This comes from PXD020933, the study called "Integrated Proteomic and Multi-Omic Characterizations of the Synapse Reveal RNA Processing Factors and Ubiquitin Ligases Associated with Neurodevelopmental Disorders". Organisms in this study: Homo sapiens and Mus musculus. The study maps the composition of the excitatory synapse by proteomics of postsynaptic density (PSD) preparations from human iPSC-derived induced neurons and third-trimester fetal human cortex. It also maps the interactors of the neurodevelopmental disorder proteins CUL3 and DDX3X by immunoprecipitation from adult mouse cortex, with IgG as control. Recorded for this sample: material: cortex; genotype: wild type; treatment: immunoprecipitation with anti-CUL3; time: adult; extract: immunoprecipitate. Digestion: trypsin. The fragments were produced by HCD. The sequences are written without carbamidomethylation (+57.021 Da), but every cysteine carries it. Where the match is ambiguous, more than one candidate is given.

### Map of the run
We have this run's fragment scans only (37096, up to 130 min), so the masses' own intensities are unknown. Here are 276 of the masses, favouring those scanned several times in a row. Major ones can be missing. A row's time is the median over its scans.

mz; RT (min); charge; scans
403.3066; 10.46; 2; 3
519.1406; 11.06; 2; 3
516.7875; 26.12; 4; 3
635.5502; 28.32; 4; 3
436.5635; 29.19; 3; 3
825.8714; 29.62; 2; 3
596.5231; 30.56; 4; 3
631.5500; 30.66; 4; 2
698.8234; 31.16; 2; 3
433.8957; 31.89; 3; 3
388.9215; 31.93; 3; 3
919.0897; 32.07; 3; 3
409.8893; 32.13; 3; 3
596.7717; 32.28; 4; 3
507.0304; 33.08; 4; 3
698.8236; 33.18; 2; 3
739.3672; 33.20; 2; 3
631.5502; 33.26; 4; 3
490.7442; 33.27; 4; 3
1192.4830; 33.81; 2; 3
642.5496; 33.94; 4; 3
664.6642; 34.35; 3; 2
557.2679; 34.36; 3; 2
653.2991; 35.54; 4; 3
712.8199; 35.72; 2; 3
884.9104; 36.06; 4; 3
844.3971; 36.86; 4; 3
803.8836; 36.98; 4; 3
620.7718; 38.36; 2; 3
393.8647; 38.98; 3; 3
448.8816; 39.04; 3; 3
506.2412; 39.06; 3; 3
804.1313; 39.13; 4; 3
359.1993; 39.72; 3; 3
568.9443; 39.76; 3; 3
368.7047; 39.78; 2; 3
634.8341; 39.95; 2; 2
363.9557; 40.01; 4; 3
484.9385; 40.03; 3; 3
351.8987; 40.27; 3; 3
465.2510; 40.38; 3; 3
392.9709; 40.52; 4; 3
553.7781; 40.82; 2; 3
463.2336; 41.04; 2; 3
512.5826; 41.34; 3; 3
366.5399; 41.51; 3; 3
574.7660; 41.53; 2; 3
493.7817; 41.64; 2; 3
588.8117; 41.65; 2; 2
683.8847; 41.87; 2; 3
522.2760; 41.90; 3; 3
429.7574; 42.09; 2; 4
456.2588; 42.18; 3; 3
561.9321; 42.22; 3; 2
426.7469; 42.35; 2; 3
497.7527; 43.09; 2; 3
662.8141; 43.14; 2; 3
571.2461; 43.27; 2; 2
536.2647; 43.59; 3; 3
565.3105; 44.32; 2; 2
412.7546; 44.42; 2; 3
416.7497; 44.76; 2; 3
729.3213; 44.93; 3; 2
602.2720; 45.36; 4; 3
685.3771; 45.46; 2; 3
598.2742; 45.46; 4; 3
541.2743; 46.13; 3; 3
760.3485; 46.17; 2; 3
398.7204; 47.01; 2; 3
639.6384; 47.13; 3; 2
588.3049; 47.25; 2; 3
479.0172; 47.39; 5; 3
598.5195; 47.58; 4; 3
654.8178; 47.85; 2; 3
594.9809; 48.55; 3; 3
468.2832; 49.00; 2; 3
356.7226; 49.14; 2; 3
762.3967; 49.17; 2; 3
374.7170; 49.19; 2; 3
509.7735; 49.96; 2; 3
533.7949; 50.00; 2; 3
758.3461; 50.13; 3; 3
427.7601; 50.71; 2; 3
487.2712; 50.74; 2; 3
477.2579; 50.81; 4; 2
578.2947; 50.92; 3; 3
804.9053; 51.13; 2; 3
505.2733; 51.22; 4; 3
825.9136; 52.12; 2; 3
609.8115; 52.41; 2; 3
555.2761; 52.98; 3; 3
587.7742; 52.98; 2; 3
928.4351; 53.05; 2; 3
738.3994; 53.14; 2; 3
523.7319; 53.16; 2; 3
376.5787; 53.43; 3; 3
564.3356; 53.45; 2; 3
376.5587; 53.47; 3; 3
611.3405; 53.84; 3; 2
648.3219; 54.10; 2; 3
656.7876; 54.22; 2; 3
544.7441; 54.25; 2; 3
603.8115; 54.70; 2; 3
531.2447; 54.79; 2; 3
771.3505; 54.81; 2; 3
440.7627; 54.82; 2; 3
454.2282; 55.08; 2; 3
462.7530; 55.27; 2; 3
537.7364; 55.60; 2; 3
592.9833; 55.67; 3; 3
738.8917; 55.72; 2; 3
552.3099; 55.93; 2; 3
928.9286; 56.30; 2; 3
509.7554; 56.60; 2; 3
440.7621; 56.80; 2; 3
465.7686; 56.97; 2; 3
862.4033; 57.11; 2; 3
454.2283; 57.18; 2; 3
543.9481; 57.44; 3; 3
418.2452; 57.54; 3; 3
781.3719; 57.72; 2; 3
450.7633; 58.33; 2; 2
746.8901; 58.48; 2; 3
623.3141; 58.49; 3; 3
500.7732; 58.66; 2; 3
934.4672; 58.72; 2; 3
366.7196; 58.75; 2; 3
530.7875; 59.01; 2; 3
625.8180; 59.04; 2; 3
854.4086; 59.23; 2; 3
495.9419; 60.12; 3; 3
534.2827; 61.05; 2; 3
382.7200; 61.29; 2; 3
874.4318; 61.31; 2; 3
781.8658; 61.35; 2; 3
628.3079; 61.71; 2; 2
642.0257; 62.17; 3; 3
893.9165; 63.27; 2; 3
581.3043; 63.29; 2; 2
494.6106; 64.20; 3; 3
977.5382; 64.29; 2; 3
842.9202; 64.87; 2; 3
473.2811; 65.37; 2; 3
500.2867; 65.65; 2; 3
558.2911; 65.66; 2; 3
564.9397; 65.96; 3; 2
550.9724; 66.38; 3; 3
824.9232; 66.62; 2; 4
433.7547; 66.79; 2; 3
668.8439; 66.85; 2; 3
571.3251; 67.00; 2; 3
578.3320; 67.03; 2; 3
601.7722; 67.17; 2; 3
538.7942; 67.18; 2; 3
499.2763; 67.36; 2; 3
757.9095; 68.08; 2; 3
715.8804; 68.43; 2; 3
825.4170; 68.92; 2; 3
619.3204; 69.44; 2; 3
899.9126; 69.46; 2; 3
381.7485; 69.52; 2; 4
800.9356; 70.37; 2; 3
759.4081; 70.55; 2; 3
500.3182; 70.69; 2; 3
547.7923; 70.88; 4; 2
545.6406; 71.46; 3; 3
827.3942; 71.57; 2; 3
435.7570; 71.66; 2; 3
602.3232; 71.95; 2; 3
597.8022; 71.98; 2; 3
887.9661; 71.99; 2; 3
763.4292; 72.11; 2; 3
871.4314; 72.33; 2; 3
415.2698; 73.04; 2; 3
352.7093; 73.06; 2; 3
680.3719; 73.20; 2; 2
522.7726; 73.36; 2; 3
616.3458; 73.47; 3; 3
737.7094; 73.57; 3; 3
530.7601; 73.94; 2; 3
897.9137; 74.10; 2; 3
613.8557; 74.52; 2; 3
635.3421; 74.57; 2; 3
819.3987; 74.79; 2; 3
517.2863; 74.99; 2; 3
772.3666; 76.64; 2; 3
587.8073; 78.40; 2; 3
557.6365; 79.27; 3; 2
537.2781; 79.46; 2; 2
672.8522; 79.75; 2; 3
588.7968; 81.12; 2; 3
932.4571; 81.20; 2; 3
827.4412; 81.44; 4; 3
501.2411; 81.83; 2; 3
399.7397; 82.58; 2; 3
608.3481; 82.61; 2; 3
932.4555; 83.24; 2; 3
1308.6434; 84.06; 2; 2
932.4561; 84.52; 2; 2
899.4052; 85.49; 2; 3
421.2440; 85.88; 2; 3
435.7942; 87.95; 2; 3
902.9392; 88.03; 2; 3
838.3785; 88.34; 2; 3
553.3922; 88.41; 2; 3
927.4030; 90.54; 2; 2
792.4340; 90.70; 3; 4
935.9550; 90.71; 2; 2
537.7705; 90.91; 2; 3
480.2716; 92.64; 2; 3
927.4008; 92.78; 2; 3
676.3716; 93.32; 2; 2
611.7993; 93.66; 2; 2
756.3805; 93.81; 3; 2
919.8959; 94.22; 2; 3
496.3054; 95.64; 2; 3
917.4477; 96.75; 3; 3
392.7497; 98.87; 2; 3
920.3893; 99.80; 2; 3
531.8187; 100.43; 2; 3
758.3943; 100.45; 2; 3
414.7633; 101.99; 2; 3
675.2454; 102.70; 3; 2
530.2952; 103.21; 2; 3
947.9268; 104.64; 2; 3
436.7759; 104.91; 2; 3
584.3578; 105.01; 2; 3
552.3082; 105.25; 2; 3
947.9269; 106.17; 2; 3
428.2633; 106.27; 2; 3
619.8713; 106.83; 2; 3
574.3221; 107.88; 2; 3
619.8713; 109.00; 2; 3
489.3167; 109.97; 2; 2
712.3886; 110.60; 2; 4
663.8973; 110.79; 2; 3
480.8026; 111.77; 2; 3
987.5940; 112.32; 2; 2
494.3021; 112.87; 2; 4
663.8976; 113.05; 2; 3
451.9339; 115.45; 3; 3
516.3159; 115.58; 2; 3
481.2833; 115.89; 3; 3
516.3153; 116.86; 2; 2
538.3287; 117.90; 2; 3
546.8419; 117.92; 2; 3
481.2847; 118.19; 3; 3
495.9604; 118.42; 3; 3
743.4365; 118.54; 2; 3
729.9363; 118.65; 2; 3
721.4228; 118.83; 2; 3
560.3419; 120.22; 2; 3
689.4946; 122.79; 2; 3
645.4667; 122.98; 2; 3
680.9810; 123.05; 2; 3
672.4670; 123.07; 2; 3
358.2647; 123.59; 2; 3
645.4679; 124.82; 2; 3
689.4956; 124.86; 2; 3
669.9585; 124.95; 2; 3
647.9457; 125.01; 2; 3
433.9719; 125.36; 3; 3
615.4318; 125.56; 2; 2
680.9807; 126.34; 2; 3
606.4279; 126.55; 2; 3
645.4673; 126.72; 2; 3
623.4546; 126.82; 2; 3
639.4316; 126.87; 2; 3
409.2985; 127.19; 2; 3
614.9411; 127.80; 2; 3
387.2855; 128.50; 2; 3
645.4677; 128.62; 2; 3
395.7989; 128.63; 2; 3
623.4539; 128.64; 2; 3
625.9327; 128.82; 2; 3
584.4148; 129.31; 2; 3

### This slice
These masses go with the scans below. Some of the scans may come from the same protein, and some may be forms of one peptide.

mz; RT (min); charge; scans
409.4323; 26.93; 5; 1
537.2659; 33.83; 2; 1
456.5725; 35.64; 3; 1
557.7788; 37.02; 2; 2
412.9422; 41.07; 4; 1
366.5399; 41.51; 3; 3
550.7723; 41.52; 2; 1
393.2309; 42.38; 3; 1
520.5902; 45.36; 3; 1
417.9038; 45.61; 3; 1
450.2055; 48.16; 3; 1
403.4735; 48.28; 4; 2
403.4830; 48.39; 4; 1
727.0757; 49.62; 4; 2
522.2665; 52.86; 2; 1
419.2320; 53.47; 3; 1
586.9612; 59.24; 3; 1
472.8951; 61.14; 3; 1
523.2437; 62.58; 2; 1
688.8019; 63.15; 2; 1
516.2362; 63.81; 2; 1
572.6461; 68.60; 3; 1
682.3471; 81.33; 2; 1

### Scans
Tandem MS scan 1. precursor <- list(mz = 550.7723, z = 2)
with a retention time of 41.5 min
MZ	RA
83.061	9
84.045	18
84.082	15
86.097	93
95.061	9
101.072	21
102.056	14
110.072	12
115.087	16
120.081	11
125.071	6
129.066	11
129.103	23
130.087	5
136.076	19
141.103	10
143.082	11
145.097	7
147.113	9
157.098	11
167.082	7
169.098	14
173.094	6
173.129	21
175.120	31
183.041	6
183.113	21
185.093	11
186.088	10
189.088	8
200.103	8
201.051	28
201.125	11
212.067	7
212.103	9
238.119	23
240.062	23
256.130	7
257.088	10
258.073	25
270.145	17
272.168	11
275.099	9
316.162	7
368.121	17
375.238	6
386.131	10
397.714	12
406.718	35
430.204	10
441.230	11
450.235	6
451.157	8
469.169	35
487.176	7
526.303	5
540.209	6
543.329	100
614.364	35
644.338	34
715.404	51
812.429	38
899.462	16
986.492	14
Assignment: [+27.9949]-DGGQTAPASIR
Chance of being right: 70%
Lower-ranked matches: something unlisted 30%
Protein: Gelsolin (Gsn, P13020), if the peptide is right
What each peak is: 84.05 is Imm-Q-NH3 | 86.10 is Imm-L/I | 101.07 is Imm-Q | 141.10 is internal AP-CO | 145.10 is internal TA-CO | 169.10 is internal AP | 173.09 is internal TA | 173.13 is internal SI-CO | 175.12 is y1 | 183.04 is b2-H2O | 183.11 is internal SI-H2O | 186.09 is internal GQ | 201.05 is b2 | 201.13 is internal SI | 238.12 is internal PAS-H2O | 240.06 is b3-H2O | 256.13 is internal PAS | 258.07 is b3 | 270.15 is internal TAP | 272.17 is y5^2 | 368.12 is b4-H2O | 375.24 is y3 | 386.13 is b4 | 469.17 is b5-H2O | 487.18 is b5 | 526.30 is y5-NH3 | 540.21 is b6-H2O | 543.33 is y5 | 614.36 is y6 | 715.40 is y7

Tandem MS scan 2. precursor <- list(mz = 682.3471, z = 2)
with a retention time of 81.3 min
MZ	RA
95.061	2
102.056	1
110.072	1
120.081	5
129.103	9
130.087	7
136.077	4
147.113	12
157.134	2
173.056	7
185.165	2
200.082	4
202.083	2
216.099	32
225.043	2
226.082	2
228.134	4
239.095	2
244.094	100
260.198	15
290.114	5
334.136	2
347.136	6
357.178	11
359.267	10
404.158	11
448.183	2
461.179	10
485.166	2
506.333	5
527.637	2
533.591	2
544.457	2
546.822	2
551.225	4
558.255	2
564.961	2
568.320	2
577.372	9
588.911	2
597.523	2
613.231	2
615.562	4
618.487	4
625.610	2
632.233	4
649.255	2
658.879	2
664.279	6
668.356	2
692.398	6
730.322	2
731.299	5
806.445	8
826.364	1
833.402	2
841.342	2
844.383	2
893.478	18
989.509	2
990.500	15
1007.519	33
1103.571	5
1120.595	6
Assignment: [+27.9949]-SGALNSNDAFVLK
Chance of being right: 80%
Lower-ranked matches: S[+27.9949]GALNSNDAFVLK 10%
Localization is not certain.
Protein: Gelsolin (Gsn, P13020)
What each peak is for the first candidate: 120.08 is Imm-F | 129.10 is y1-H2O | 130.09 is y1-NH3 | 147.11 is y1 | 173.06 is b2 | 202.08 is internal NS | 216.10 is a3 | 226.08 is b3-H2O | 228.13 is internal LN | 244.09 is b3 | 260.20 is y2 | 357.18 is b4 | 359.27 is y3 | 448.18 is internal NDAF | 506.33 is y4 | 558.26 is b6 | 577.37 is y5 | 692.40 is y6 | 806.45 is y7 | 841.34 is b9-NH3 | 893.48 is y8 | 989.51 is y9-H2O | 990.50 is y9-NH3 | 1007.52 is y9 | 1103.57 is y10-NH3 | 1120.60 is y10

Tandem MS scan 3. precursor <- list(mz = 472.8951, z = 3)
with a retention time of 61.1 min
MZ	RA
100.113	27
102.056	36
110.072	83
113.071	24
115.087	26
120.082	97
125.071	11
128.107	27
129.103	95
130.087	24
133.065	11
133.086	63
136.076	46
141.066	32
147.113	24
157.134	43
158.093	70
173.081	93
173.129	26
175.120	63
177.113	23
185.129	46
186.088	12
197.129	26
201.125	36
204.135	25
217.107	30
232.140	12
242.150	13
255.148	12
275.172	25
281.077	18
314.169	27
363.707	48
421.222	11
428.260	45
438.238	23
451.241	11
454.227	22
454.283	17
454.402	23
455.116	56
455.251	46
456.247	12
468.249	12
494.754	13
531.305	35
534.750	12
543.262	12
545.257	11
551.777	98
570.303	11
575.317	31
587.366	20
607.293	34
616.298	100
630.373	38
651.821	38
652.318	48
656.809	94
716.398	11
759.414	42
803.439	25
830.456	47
Assignment: NAENFDRFFTR
Chance of being right: 99%
Protein: Isoform Beta-II of Protein kinase C beta type (Prkcb, P68404-2) (or a close relative)
What each peak is: 102.06 is Imm-E | 120.08 is Imm-F | 158.09 is a2 | 175.12 is y1 | 186.09 is b2 | 363.71 is y5^2 | 421.22 is y6^2 | 494.75 is y7^2 | 543.26 is y8-NH3^2 | 551.78 is y8^2 | 570.30 is y4 | 607.29 is y9-H2O^2 | 616.30 is y9^2 | 651.82 is y10^2 | 652.32 is y10^2 iso1

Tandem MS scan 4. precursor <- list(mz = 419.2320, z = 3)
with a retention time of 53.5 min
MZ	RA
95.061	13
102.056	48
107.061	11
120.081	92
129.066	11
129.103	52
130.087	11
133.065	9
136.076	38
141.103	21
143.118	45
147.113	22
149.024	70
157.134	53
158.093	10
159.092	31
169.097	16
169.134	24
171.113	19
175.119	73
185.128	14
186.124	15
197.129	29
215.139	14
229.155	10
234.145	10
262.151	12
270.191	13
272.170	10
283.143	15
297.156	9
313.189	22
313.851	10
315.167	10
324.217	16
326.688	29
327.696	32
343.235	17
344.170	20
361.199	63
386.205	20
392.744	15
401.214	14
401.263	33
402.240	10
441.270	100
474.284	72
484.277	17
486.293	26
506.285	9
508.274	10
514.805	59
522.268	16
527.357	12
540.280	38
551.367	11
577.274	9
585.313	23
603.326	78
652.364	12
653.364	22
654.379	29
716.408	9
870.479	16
Assignment: AGKEPGLQ[+0.9840]IWR
Chance of being right: 99%
Protein: Gelsolin (Gsn, P13020)
What each peak is: 102.06 is Imm-E | 129.07 is b2 | 158.09 is y1-NH3 | 159.09 is Imm-W | 175.12 is y1 | 297.16 is internal GKE-H2O | 315.17 is internal GKE | 344.17 is y2-NH3 | 361.20 is y2 | 386.21 is b4 | 474.28 is y3 | 522.27 is b6-H2O | 540.28 is b6 | 585.31 is y4-H2O | 603.33 is y4 | 653.36 is b7 | 716.41 is y5 | 870.48 is y7

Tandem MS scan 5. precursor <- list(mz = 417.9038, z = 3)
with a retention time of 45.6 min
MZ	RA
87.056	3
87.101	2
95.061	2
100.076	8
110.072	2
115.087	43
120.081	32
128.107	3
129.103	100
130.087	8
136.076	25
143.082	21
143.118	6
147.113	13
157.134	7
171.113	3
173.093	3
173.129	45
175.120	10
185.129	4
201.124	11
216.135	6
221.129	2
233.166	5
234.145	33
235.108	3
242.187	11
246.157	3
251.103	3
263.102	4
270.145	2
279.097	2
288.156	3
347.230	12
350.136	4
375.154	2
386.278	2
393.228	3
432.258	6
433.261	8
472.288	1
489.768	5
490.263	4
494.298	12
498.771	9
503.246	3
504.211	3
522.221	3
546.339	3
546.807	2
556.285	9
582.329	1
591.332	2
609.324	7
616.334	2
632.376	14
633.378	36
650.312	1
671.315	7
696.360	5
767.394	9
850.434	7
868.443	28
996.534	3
Assignment: AALKTASDFISK
Chance of being right: 99%
Protein: Gelsolin (Gsn, P13020)
What each peak is: 115.09 is a2 | 120.08 is Imm-F | 129.10 is y1-H2O | 130.09 is y1-NH3 | 143.08 is b2 | 147.11 is y1 | 157.13 is internal AL-CO | 173.09 is internal TA | 173.13 is internal IS-CO | 185.13 is internal AL | 201.12 is internal IS | 216.14 is y2-H2O | 234.15 is y2 | 235.11 is internal DF-CO | 242.19 is internal LK | 263.10 is internal DF | 347.23 is y3 | 350.14 is internal SDF | 375.15 is internal TASD | 489.77 is y9-H2O^2 | 490.26 is y9-NH3^2 | 494.30 is y4 | 498.77 is y9^2 | 546.81 is y10-NH3^2 | 609.32 is y5 | 696.36 is y6 | 767.39 is y7 | 850.43 is y8-H2O | 868.44 is y8 | 996.53 is y9

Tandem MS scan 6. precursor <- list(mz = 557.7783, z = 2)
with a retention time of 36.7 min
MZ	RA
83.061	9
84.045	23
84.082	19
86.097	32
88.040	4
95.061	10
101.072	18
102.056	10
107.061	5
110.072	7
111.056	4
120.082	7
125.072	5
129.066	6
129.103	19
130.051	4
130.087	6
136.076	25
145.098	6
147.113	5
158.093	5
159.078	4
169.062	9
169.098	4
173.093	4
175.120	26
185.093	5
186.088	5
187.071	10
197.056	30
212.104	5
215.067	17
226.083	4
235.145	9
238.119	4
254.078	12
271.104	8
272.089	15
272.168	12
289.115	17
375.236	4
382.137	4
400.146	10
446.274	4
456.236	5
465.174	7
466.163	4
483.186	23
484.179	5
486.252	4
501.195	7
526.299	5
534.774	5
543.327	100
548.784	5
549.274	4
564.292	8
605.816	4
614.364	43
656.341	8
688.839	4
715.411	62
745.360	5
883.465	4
Assignment: [+42.0106]-DGGQTAPASIR
Chance of being right: 80%
Lower-ranked matches: something unlisted 20%
Protein: Gelsolin (Gsn, P13020), if the peptide is right
What each peak is: 84.05 is Imm-Q-NH3 | 86.10 is Imm-L/I | 88.04 is Imm-D | 101.07 is Imm-Q | 130.05 is a1 | 145.10 is internal TA-CO | 158.09 is y1-NH3 | 159.08 is internal AS | 169.10 is internal AP | 173.09 is internal TA | 175.12 is y1 | 186.09 is internal GQ | 187.07 is a2 | 197.06 is b2-H2O | 215.07 is b2 | 254.08 is b3-H2O | 272.09 is b3 | 272.17 is y5^2 | 375.24 is y3 | 382.14 is b4-H2O | 400.15 is b4 | 446.27 is y4 | 483.19 is b5-H2O | 501.20 is b5 | 526.30 is y5-NH3 | 543.33 is y5 | 614.36 is y6 | 715.41 is y7 | 883.47 is y9-NH3

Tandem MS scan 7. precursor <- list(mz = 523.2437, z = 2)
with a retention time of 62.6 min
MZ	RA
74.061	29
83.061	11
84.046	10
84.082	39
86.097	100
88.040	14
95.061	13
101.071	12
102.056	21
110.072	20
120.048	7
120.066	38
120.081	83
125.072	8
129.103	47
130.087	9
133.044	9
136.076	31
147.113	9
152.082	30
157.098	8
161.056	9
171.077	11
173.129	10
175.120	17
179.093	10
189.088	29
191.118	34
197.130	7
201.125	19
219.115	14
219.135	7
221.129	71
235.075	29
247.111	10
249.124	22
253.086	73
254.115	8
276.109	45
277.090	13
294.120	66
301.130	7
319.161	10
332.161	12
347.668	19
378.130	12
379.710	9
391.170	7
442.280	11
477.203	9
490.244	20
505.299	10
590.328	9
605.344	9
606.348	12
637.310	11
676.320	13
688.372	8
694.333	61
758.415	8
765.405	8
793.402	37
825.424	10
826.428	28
Assignment: [+42.0106]-HNPVFGVM[+15.9949]S
Chance of being right: 70%
Lower-ranked matches: something unlisted 30%
Protein: Actin-related protein 3B (Actr3b, Q641P0) (or a close relative), if the peptide is right
What each peak is: 88.04 is y1-H2O | 110.07 is Imm-H | 120.08 is Imm-F | 152.08 is a1 | 189.09 is y2-CH4SO | 235.08 is y2-H2O | 253.09 is y2 | 276.11 is b2-H2O | 277.09 is b2-NH3 | 294.12 is b2 | 319.16 is b5^2 | 347.67 is b6^2 | 391.17 is b3 | 490.24 is b4 | 637.31 is b5 | 676.32 is b6-H2O | 688.37 is y7-CH4SO | 694.33 is b6 | 765.41 is a7 | 793.40 is b7

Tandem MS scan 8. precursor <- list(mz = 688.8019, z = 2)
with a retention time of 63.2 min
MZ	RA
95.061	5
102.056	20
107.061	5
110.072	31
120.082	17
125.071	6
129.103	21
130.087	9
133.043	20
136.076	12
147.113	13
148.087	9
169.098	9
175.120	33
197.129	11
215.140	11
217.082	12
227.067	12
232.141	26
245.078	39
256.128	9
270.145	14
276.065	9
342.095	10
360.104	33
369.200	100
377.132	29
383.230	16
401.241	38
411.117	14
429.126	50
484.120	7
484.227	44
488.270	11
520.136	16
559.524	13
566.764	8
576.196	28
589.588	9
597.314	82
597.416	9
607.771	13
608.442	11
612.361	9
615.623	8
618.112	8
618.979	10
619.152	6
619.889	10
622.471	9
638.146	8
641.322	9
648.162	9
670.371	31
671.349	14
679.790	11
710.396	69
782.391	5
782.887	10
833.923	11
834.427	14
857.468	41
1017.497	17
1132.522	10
Assignment: [+27.9949]-SEDCFILDHGR
Chance of being right: 80%
Lower-ranked matches: S[+27.9949]EDCFILDHGR 5%
Localization is not certain.
Protein: Gelsolin (Gsn, P13020)
What each peak is for the first candidate: 102.06 is Imm-E | 110.07 is Imm-H | 120.08 is Imm-F | 133.04 is Imm-C(cam) | 175.12 is y1 | 217.08 is a2 | 227.07 is b2-H2O | 232.14 is y2 | 245.08 is b2 | 276.07 is internal DC | 342.10 is b3-H2O | 360.10 is b3 | 369.20 is y3 | 484.23 is y4 | 520.14 is b4 | 566.76 is y9^2 | 597.31 is y5 | 679.79 is parent-H2O^2 | 710.40 is y6 | 857.47 is y7 | 1017.50 is y8 | 1132.52 is y9

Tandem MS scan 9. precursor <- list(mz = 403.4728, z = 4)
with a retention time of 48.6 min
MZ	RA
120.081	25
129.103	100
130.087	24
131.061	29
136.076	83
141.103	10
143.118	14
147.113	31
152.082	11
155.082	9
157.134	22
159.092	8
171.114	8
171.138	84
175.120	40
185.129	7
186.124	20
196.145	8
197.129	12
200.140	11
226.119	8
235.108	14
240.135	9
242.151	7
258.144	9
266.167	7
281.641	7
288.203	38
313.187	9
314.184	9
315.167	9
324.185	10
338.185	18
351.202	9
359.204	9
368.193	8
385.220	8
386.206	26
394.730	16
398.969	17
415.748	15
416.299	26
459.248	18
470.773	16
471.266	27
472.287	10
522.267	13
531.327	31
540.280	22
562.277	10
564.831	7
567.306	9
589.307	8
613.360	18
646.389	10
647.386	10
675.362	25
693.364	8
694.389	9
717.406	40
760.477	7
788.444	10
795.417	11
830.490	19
Assignment: AGQEPGLQIWRVEK
Chance of being right: 90%
Protein: a variant or close relative of Gelsolin (Gsn, P13020)
What each peak is: 129.10 is y1-H2O | 130.09 is y1-NH3 | 147.11 is y1 | 159.09 is Imm-W | 258.14 is y2-H2O | 266.17 is y4^2 | 359.20 is y5^2 | 385.22 is internal RVE | 398.97 is parent-H2O^4 | 415.75 is y6^2 | 470.77 is y7-H2O^2 | 471.27 is y7-NH3^2 | 531.33 is y4 | 564.83 is y9^2 | 613.36 is y10^2 | 717.41 is y5 | 830.49 is y6

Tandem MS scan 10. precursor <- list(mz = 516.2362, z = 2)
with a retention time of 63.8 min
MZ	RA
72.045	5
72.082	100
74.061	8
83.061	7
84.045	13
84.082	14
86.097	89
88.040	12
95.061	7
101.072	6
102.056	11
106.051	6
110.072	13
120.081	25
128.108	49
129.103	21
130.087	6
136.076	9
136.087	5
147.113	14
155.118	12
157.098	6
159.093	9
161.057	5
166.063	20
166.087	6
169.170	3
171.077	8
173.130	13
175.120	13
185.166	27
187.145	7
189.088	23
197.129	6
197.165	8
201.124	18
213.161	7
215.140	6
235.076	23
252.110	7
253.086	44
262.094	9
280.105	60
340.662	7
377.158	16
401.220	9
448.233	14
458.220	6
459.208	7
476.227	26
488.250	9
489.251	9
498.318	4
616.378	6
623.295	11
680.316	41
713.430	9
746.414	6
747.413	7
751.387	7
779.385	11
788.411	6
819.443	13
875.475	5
Assignment: [+27.9949]-HNPVFGVM[+15.9949]S
Chance of being right: 90%
Protein: Actin-related protein 3B (Actr3b, Q641P0) (or a close relative)
What each peak is: 72.08 is Imm-V | 88.04 is y1-H2O | 106.05 is y1 | 110.07 is Imm-H | 120.08 is Imm-F | 129.10 is internal GV-CO | 157.10 is internal GV | 166.06 is b1 | 189.09 is y2-CH4SO | 197.13 is internal PV | 235.08 is y2-H2O | 252.11 is a2 | 253.09 is y2 | 262.09 is b2-H2O | 280.11 is b2 | 340.66 is b6^2 | 377.16 is b3 | 401.22 is internal PVFG | 448.23 is a4 | 458.22 is b4-H2O | 476.23 is b4 | 623.30 is b5 | 680.32 is b6 | 751.39 is a7 | 779.39 is b7

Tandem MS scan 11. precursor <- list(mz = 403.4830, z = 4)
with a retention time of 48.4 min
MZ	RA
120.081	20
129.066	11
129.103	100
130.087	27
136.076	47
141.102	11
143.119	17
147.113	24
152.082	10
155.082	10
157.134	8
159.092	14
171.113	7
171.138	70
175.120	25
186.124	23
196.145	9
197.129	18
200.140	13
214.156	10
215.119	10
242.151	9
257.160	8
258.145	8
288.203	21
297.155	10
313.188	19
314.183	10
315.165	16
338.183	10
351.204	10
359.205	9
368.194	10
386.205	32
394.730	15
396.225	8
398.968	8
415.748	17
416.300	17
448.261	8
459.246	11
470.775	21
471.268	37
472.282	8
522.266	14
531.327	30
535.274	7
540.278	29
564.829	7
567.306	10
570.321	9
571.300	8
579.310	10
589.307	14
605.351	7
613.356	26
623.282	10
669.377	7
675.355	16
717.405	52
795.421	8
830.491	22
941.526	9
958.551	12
Relative to scan 4, the neutral mass is about 355.23 Da heavier. Shared peaks include that scan's b2, b4 and b6. Shifted by that mass: that scan's y4 to 958.55 (y7 here).
Assignment: AGKEPGLQIWRVEK
Chance of being right: 99%
Protein: Gelsolin (Gsn, P13020)
What each peak is: 129.07 is b2 | 129.10 is y1-H2O | 130.09 is y1-NH3 | 147.11 is y1 | 159.09 is Imm-W | 257.16 is b3 | 258.15 is y2-H2O | 297.16 is internal GKE-H2O | 315.17 is internal GKE | 359.21 is y5^2 | 368.19 is b4-H2O | 386.21 is b4 | 396.23 is internal PGLQ | 415.75 is y6^2 | 470.78 is y7-H2O^2 | 471.27 is y7-NH3^2 | 522.27 is b6-H2O | 531.33 is y4 | 540.28 is b6 | 564.83 is y9^2 | 571.30 is internal WRVE | 613.36 is y10^2 | 717.41 is y5 | 830.49 is y6 | 941.53 is y7-NH3 | 958.55 is y7

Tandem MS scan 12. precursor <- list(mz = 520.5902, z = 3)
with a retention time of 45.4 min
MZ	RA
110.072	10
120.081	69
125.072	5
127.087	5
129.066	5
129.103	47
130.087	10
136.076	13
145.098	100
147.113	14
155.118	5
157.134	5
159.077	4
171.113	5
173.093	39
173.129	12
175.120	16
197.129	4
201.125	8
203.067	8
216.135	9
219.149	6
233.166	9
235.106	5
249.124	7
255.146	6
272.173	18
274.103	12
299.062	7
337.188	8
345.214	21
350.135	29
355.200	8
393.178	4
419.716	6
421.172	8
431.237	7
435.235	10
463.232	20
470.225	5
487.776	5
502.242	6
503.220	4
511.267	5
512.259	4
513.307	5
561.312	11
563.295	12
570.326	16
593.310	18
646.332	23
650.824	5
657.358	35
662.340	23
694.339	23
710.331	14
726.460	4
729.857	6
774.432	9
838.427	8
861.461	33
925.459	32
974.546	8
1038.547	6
Assignment: TASDFISKM[+15.9949]QYPR
Chance of being right: 99%
Protein: Gelsolin (Gsn, P13020)
What each peak is: 120.08 is Imm-F | 136.08 is Imm-Y | 145.10 is a2 | 159.08 is internal AS | 173.09 is b2 | 173.13 is internal IS-CO | 175.12 is y1 | 201.13 is internal IS | 203.07 is internal SD | 216.14 is internal SK | 255.15 is y2-NH3 | 272.17 is y2 | 274.10 is internal ASD | 350.14 is internal SDF | 419.72 is y6^2 | 421.17 is internal ASDF | 431.24 is y7-CH4SO^2 | 435.24 is y3 | 463.23 is y7^2 | 511.27 is y8-NH3^2 | 561.31 is y9-CH4SO^2 | 563.30 is y4 | 593.31 is y9^2 | 646.33 is y5-CH4SO | 650.82 is y10^2 | 662.34 is y11-CH4SO^2 | 694.34 is y11^2 | 710.33 is y5 | 729.86 is y12^2 | 774.43 is y6-CH4SO | 838.43 is y6 | 861.46 is y7-CH4SO | 925.46 is y7 | 974.55 is y8-CH4SO | 1038.55 is y8

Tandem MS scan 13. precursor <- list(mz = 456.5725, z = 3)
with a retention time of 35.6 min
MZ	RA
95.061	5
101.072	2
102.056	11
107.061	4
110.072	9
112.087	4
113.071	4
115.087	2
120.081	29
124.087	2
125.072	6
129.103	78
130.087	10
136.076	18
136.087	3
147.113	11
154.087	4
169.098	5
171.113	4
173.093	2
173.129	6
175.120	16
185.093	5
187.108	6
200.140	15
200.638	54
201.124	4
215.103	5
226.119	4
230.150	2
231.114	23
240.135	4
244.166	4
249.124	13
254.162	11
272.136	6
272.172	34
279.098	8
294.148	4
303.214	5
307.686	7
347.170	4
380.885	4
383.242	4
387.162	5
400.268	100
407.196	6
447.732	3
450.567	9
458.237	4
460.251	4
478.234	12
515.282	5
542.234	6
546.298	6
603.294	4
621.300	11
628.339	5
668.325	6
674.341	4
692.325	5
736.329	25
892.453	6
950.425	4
Assignment: EFAKYDVDPRK
Chance of being right: 99%
Protein: Actin-related protein 3B (Actr3b, Q641P0)
What each peak is: 102.06 is a1 | 112.09 is Imm-R-NH3 | 120.08 is Imm-F | 129.10 is y1-H2O | 130.09 is y1-NH3 | 136.08 is Imm-Y | 147.11 is y1 | 187.11 is internal DV-CO | 200.14 is internal AK | 200.64 is y3^2 | 215.10 is internal DV | 249.12 is a2 | 254.16 is internal PR | 279.10 is internal YD | 303.21 is y2 | 307.69 is y5^2 | 383.24 is y3-NH3 | 400.27 is y3 | 407.20 is internal KYD | 450.57 is parent-H2O^3 | 458.24 is b4-H2O | 478.23 is internal AKYD | 546.30 is y9^2 | 621.30 is b5-H2O | 736.33 is b6-H2O | 892.45 is y7 | 950.43 is b8-H2O

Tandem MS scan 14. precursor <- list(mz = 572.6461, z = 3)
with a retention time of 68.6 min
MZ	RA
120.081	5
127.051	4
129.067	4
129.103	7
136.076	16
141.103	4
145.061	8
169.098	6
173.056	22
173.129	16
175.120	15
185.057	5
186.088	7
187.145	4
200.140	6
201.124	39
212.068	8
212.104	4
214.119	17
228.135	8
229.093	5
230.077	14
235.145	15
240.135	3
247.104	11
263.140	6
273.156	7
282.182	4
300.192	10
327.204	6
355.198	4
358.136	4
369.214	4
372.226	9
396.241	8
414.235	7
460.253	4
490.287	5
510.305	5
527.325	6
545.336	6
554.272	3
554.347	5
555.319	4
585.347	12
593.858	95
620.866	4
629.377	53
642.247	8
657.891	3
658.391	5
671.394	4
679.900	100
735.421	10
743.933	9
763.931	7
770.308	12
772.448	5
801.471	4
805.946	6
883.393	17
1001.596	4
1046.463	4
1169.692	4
Assignment: DGGQTAPASIRLFQVR
Chance of being right: 90%
Protein: Gelsolin (Gsn, P13020)
What each peak is: 120.08 is Imm-F | 141.10 is internal AP-CO | 145.06 is a2 | 169.10 is internal AP | 173.06 is b2 | 173.13 is internal SI-CO | 175.12 is y1 | 186.09 is internal GQ | 200.14 is internal QV-CO | 201.12 is internal SI | 212.07 is b3-H2O | 228.14 is internal QV | 230.08 is b3 | 240.14 is internal APA | 358.14 is b4 | 369.21 is internal PASI | 545.34 is y9^2 | 585.35 is y10-NH3^2 | 593.86 is y10^2 | 620.87 is y11-NH3^2 | 629.38 is y11^2 | 671.39 is y12-NH3^2 | 679.90 is y12^2 | 735.42 is y13-NH3^2 | 743.93 is y13^2 | 763.93 is y14-NH3^2 | 772.45 is y14^2 | 801.47 is y6-NH3 | 1001.60 is y8-NH3 | 1169.69 is y10-NH3

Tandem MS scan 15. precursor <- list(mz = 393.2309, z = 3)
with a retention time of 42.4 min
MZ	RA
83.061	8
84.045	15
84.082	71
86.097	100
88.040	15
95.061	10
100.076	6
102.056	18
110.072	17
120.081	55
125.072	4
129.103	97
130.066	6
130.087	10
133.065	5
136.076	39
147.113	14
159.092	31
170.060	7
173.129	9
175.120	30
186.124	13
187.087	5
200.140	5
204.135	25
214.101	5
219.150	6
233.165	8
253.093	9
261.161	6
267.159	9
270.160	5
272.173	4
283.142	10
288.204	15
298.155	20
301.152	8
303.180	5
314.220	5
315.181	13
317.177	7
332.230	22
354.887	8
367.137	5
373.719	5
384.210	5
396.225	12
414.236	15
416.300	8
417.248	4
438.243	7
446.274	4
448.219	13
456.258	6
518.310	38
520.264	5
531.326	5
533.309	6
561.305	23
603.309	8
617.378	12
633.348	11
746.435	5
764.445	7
Assignment: DGKIFVWKGK
Chance of being right: 99%
Protein: Gelsolin (Gsn, P13020)
What each peak is: 84.08 is Imm-K-NH3 | 86.10 is Imm-L/I | 88.04 is a1 | 120.08 is Imm-F | 129.10 is y1-H2O | 130.09 is y1-NH3 | 147.11 is y1 | 159.09 is Imm-W | 186.12 is y2-H2O | 204.14 is y2 | 233.17 is internal IF-CO | 261.16 is internal IF | 283.14 is b3-H2O | 301.15 is b3 | 314.22 is y3-H2O | 315.18 is internal WK | 332.23 is y3 | 354.89 is y9^3 | 396.23 is b4-H2O | 414.24 is b4 | 446.27 is internal GKIF | 518.31 is y4 | 533.31 is a5 | 561.31 is b5 | 617.38 is y5 | 764.45 is y6

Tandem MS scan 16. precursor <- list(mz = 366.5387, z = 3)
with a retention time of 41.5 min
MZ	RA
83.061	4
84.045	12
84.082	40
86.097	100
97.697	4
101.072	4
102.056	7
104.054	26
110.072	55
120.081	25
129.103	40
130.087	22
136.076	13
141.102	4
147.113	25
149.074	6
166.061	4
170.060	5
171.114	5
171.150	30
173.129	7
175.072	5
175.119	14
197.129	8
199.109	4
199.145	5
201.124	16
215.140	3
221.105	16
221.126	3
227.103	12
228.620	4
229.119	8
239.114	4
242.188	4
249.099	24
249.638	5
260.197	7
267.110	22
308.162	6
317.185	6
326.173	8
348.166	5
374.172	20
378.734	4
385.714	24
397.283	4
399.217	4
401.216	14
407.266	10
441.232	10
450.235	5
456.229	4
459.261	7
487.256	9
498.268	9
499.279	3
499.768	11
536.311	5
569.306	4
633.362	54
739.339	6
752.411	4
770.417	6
Assignment: VVEHPEFLK
Chance of being right: 99%
Protein: Gelsolin (Gsn, P13020)
What each peak is: 84.05 is Imm-E-H2O | 84.08 is Imm-K-NH3 | 86.10 is Imm-L/I | 102.06 is Imm-E | 110.07 is Imm-H | 120.08 is Imm-F | 129.10 is y1-H2O | 130.09 is y1-NH3 | 147.11 is y1 | 171.15 is a2 | 199.11 is internal PE-CO | 199.15 is b2 | 201.12 is internal VE-CO | 227.10 is internal PE | 229.12 is internal VE | 239.11 is internal EH-CO | 242.19 is y2-H2O | 249.10 is internal EH-H2O | 260.20 is y2 | 267.11 is internal EH | 317.19 is y5^2 | 374.17 is internal PEF | 385.71 is y6^2 | 407.27 is y3 | 441.23 is y7-H2O^2 | 450.24 is y7^2 | 487.26 is internal PEFL | 499.77 is y8^2 | 536.31 is y4 | 633.36 is y5 | 752.41 is y6-H2O | 770.42 is y6

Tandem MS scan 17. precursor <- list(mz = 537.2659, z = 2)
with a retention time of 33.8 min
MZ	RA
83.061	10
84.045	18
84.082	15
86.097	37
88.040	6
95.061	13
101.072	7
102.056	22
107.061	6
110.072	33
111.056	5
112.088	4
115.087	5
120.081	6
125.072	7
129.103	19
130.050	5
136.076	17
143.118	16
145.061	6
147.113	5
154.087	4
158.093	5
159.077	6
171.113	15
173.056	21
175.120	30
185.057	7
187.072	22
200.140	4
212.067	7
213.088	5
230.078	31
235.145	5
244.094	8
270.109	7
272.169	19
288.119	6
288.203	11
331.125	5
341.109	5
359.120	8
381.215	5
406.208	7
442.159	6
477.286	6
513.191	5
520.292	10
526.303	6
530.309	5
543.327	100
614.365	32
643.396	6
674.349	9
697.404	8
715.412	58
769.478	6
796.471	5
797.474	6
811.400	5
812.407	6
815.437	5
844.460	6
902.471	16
Against scan 14, the neutral mass is about 642.40 Da lighter. The peaks in common include that scan's b2, b3 and y1.
Assignment: DGGQ[+0.9840]TAPASIR
Chance of being right: 99%
Protein: Gelsolin (Gsn, P13020)
What each peak is: 86.10 is Imm-L/I | 88.04 is a1 | 112.09 is Imm-R-NH3 | 145.06 is a2 | 158.09 is y1-NH3 | 159.08 is internal AS | 173.06 is b2 | 175.12 is y1 | 187.07 is internal GQ[+0.9840] | 212.07 is b3-H2O | 230.08 is b3 | 244.09 is internal GGQ[+0.9840] | 270.11 is internal GQ[+0.9840]T-H2O | 272.17 is y5^2 | 288.12 is internal GQ[+0.9840]T | 288.20 is y2 | 331.13 is a4 | 341.11 is b4-H2O | 359.12 is b4 | 442.16 is b5-H2O | 513.19 is b6-H2O | 526.30 is y5-NH3 | 543.33 is y5 | 614.37 is y6 | 697.40 is y7-H2O | 715.41 is y7 | 844.46 is y8

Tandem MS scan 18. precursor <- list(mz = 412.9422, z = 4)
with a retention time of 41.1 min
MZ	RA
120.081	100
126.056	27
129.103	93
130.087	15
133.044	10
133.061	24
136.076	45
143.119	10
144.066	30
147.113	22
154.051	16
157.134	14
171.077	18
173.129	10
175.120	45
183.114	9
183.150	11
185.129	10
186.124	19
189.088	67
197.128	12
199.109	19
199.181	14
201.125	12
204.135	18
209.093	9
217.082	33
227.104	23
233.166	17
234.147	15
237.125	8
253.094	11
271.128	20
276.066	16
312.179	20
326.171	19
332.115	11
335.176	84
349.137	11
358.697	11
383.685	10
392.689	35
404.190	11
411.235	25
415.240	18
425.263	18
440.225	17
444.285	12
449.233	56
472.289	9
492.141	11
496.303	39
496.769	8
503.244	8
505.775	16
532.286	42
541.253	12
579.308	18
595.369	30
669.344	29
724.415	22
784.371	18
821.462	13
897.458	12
Assignment: SEDCFILDHGRDGK
Chance of being right: 99%
Protein: Gelsolin (Gsn, P13020)
What each peak is: 120.08 is Imm-F | 129.10 is y1-H2O | 130.09 is y1-NH3 | 133.04 is Imm-C(cam) | 147.11 is y1 | 186.12 is y2-H2O | 189.09 is a2 | 204.14 is y2 | 217.08 is b2 | 253.09 is internal DH | 276.07 is internal DC | 326.17 is y6-H2O^2 | 335.18 is y6^2 | 383.69 is y7-H2O^2 | 392.69 is y7^2 | 440.23 is y8-H2O^2 | 449.23 is y8^2 | 492.14 is b4 | 496.77 is y9-H2O^2 | 505.78 is y9^2 | 532.29 is y5 | 579.31 is y10^2 | 669.34 is y6 | 784.37 is y7 | 897.46 is y8

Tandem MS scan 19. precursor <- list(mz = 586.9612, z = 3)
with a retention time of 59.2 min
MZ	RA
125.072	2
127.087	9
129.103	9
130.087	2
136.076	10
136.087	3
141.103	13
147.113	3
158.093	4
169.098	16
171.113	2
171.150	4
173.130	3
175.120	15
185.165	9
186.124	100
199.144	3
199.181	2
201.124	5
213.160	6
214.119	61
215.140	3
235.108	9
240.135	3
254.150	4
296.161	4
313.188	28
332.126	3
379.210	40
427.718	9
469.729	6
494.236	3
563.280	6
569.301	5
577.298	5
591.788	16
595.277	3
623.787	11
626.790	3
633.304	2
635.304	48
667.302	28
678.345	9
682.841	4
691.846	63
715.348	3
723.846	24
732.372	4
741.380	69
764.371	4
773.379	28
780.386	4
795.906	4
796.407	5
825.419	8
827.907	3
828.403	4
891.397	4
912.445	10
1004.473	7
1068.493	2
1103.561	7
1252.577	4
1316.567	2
Assignment: NVVLSGGSTM[+15.9949]FRDFGR
Chance of being right: 99%
Protein: Actin-related protein 3B (Actr3b, Q641P0)
What each peak is: 158.09 is y1-NH3 | 171.15 is internal VV-CO | 173.13 is internal LS-CO | 175.12 is y1 | 185.17 is internal VL-CO | 186.12 is a2 | 199.14 is internal VV | 201.12 is internal LS | 213.16 is internal VL | 214.12 is b2 | 296.16 is b3-NH3 | 313.19 is b3 | 379.21 is y3 | 494.24 is y4 | 563.28 is y10-CH4SO^2 | 591.79 is y11-CH4SO^2 | 595.28 is y10^2 | 623.79 is y11^2 | 635.30 is y12-CH4SO^2 | 667.30 is y12^2 | 691.85 is y13-CH4SO^2 | 723.85 is y13^2 | 741.38 is y14-CH4SO^2 | 764.37 is b14^2 | 773.38 is y14^2 | 780.39 is y6-NH3 | 1316.57 is y12-NH3

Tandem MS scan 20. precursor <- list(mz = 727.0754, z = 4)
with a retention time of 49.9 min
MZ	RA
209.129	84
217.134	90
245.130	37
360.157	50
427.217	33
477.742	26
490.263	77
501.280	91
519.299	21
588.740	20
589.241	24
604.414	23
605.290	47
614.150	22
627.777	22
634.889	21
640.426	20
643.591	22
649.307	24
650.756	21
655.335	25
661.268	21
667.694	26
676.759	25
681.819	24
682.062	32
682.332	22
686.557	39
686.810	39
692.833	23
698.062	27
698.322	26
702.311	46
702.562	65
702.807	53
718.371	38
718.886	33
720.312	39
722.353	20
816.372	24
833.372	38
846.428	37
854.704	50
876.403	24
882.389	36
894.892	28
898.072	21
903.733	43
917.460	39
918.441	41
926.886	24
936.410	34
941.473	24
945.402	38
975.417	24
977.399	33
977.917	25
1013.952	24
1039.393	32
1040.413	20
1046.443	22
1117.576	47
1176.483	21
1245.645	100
Assignment: VPFDAATLHTSTAM[+15.9949]AAQHGM[+15.9949]DDDGTGQK
Chance of being right: 35%
Lower-ranked matches: something unlisted 65%
Protein: Gelsolin (Gsn, P13020), if the peptide is right
What each peak is: 360.16 is internal PFD | 490.26 is y5 | 588.74 is y11^2 | 589.24 is y17^3 | 605.29 is y6 | 702.31 is y7-H2O | 720.31 is y7 | 816.37 is y24^3 | 854.70 is y25^3 | 903.73 is y26^3 | 926.89 is y18^2 | 945.40 is y19-CH4SO^2 | 977.40 is y19^2 | 1039.39 is y10

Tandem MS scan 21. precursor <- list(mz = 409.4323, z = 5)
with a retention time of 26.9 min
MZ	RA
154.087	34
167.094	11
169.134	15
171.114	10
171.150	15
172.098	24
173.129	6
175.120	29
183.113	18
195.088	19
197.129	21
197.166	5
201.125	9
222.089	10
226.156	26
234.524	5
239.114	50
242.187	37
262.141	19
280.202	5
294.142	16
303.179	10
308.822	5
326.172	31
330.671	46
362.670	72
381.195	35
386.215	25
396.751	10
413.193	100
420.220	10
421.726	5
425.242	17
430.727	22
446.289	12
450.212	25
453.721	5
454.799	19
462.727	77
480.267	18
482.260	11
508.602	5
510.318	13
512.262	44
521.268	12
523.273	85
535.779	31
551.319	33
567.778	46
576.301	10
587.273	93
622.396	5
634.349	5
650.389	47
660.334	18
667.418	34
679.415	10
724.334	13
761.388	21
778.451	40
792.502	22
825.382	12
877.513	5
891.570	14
Assignment: IKPKPVEVQVVTHHM[+15.9949]QR isolated at M+1
Chance of being right: 98%
Protein: Actin-related protein 3B (Actr3b, Q641P0)
What each peak is: 169.13 is internal PV-CO | 173.13 is internal VT-CO | 175.12 is y1 | 183.11 is internal VT-H2O | 197.13 is internal PV | 201.13 is internal VT | 226.16 is internal KP | 239.11 is internal TH | 242.19 is b2 | 262.14 is y4-CH4SO^2 | 294.14 is y4^2 | 303.18 is y2 | 308.82 is y7^3 | 326.17 is internal PVE | 330.67 is y5-CH4SO^2 | 362.67 is y5^2 | 381.20 is y6-CH4SO^2 | 386.22 is y3-CH4SO | 396.75 is b7^2 | 413.19 is y6^2 | 425.24 is internal PVEV | 430.73 is y7-CH4SO^2 | 446.29 is b8^2 | 450.21 is y3 | 453.72 is y7-H2O^2 | 462.73 is y7^2 | 480.27 is y8-CH4SO^2 | 510.32 is b9^2 | 512.26 is y8^2 | 523.27 is y4-CH4SO | 551.32 is internal PKPVE | 567.78 is y9-NH3^2 | 587.27 is y4 | 650.39 is internal PKPVEV | 660.33 is y5-CH4SO | 724.33 is y5 | 761.39 is y6-CH4SO | 792.50 is b7 | 825.38 is y6 | 891.57 is b8

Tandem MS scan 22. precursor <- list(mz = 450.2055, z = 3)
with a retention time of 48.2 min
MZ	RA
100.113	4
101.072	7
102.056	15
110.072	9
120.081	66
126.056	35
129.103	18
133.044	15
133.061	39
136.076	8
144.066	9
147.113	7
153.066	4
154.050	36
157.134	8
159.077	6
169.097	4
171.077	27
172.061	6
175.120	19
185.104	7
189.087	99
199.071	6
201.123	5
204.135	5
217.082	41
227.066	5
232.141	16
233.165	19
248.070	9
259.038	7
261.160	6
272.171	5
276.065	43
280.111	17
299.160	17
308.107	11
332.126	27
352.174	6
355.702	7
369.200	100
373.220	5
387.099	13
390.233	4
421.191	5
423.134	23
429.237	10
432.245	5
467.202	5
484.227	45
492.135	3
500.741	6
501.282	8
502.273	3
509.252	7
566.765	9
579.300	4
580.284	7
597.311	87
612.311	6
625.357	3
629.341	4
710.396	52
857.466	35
Relative to scan 18, this peptide measures about 300.15 Da lighter. The peaks in common include that scan's b2. Shifted by that mass, divided by the ion's charge: scan 18's y5 to 232.14 (y2 here), y6 to 369.20 (y3 here), y6^2 to 185.10 (y3^2 here), y7 to 484.23 (y4 here), y8 to 597.31 (y5 here).
Assignment: SEDCFILDHGR
Chance of being right: 99%
Protein: Gelsolin (Gsn, P13020)
What each peak is: 102.06 is Imm-E | 110.07 is Imm-H | 120.08 is Imm-F | 133.04 is Imm-C(cam) | 175.12 is y1 | 185.10 is y3^2 | 189.09 is a2 | 199.07 is b2-H2O | 217.08 is b2 | 232.14 is y2 | 233.17 is internal FI-CO | 248.07 is internal DC-CO | 261.16 is internal FI | 276.07 is internal DC | 280.11 is internal CF-CO | 299.16 is y5^2 | 308.11 is internal CF | 352.17 is y3-NH3 | 355.70 is y6^2 | 369.20 is y3 | 421.19 is y10^3 | 423.13 is internal DCF | 429.24 is y7^2 | 467.20 is y4-NH3 | 484.23 is y4 | 500.74 is y8-NH3^2 | 509.25 is y8^2 | 566.77 is y9^2 | 579.30 is y5-H2O | 580.28 is y5-NH3 | 597.31 is y5 | 710.40 is y6 | 857.47 is y7

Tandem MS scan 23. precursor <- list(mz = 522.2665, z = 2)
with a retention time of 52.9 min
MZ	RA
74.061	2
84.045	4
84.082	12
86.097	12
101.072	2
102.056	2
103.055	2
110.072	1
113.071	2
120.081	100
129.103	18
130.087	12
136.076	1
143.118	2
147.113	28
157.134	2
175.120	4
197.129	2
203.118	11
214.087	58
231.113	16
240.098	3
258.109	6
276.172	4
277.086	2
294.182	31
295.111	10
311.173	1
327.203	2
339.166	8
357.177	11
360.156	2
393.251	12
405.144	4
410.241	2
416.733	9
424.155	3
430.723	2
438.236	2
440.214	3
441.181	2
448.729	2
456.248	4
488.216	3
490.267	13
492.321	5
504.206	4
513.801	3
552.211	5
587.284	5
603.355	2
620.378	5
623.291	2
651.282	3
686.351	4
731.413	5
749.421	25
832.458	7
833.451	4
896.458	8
Assignment: FM[+15.9949]EQVVFK
Chance of being right: 99%
Protein: Actin-related protein 3B (Actr3b, Q641P0)
What each peak is: 84.05 is Imm-E-H2O | 84.08 is Imm-K-NH3 | 101.07 is Imm-Q | 102.06 is Imm-E | 120.08 is Imm-F | 129.10 is y1-H2O | 130.09 is y1-NH3 | 147.11 is y1 | 231.11 is b2-CH4SO | 240.10 is internal EQ-H2O | 258.11 is internal EQ | 276.17 is y2-H2O | 277.09 is internal M[+15.9949]E | 294.18 is y2 | 295.11 is b2 | 327.20 is internal QVV | 339.17 is internal EQV-H2O | 357.18 is internal EQV | 360.16 is b3-CH4SO | 393.25 is y3 | 405.14 is internal M[+15.9949]EQ | 416.73 is y7-CH4SO^2 | 424.16 is b3 | 448.73 is y7^2 | 456.25 is internal EQVV | 488.22 is b4-CH4SO | 490.27 is parent-CH4SO^2 | 492.32 is y4 | 552.21 is b4 | 587.28 is b5-CH4SO | 603.36 is y5-NH3 | 620.38 is y5 | 623.29 is a5 | 651.28 is b5 | 686.35 is b6-CH4SO | 731.41 is y6-H2O | 749.42 is y6 | 832.46 is y7-CH4SO | 896.46 is y7

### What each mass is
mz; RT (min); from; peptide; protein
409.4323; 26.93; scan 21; IKPKPVEVQVVTHHM[+15.9949]QR isolated at M+1; Actr3b
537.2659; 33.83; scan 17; DGGQ[+0.9840]TAPASIR; Gsn
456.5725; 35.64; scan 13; EFAKYDVDPRK; Actr3b
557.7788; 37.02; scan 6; [+42.0106]-DGGQTAPASIR (uncertain); Gsn, if the peptide is right
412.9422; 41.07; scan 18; SEDCFILDHGRDGK; Gsn
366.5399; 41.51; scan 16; VVEHPEFLK; Gsn
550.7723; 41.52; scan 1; [+27.9949]-DGGQTAPASIR (uncertain); Gsn, if the peptide is right
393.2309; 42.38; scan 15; DGKIFVWKGK; Gsn
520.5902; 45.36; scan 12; TASDFISKM[+15.9949]QYPR; Gsn
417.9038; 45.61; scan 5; AALKTASDFISK; Gsn
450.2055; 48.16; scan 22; SEDCFILDHGR; Gsn
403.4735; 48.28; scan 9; AGQEPGLQIWRVEK; a variant or close relative of Gsn
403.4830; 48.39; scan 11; AGKEPGLQIWRVEK; Gsn
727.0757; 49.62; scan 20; VPFDAATLHTSTAM[+15.9949]AAQHGM[+15.9949]DDDGTGQK (only a guess); Gsn, if the peptide is right
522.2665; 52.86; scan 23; FM[+15.9949]EQVVFK; Actr3b
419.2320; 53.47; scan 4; AGKEPGLQ[+0.9840]IWR; Gsn
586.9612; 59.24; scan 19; NVVLSGGSTM[+15.9949]FRDFGR; Actr3b
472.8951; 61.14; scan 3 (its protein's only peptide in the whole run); NAENFDRFFTR; Prkcb (or a close relative) (rests on one peptide)
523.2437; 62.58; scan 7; [+42.0106]-HNPVFGVM[+15.9949]S (uncertain); Actr3b (or a close relative), if the peptide is right
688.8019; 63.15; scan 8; [+27.9949]-SEDCFILDHGR (site uncertain); Gsn
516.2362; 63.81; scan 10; [+27.9949]-HNPVFGVM[+15.9949]S; Actr3b (or a close relative)
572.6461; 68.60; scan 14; DGGQTAPASIRLFQVR; Gsn
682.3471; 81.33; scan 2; [+27.9949]-SGALNSNDAFVLK (site uncertain); Gsn

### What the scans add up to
- Scans 2, 4, 5, 8, 9, 11, 12, 14, 15, 16, 17, 18 and 22: 12 peptides of Gelsolin (Gsn, P13020) or of its close relatives. Scans 1, 6 and 20 may belong here too.
- Scans 10, 13, 19, 21 and 23: 5 peptides of Actin-related protein 3B (Actr3b, Q641P0). These scans cover residues 92-99, 241-251, 318-333, 358-374 and 410-418 of its 418 residues. 1 of the peptides could also come from a close relative. Scan 7 may belong here too.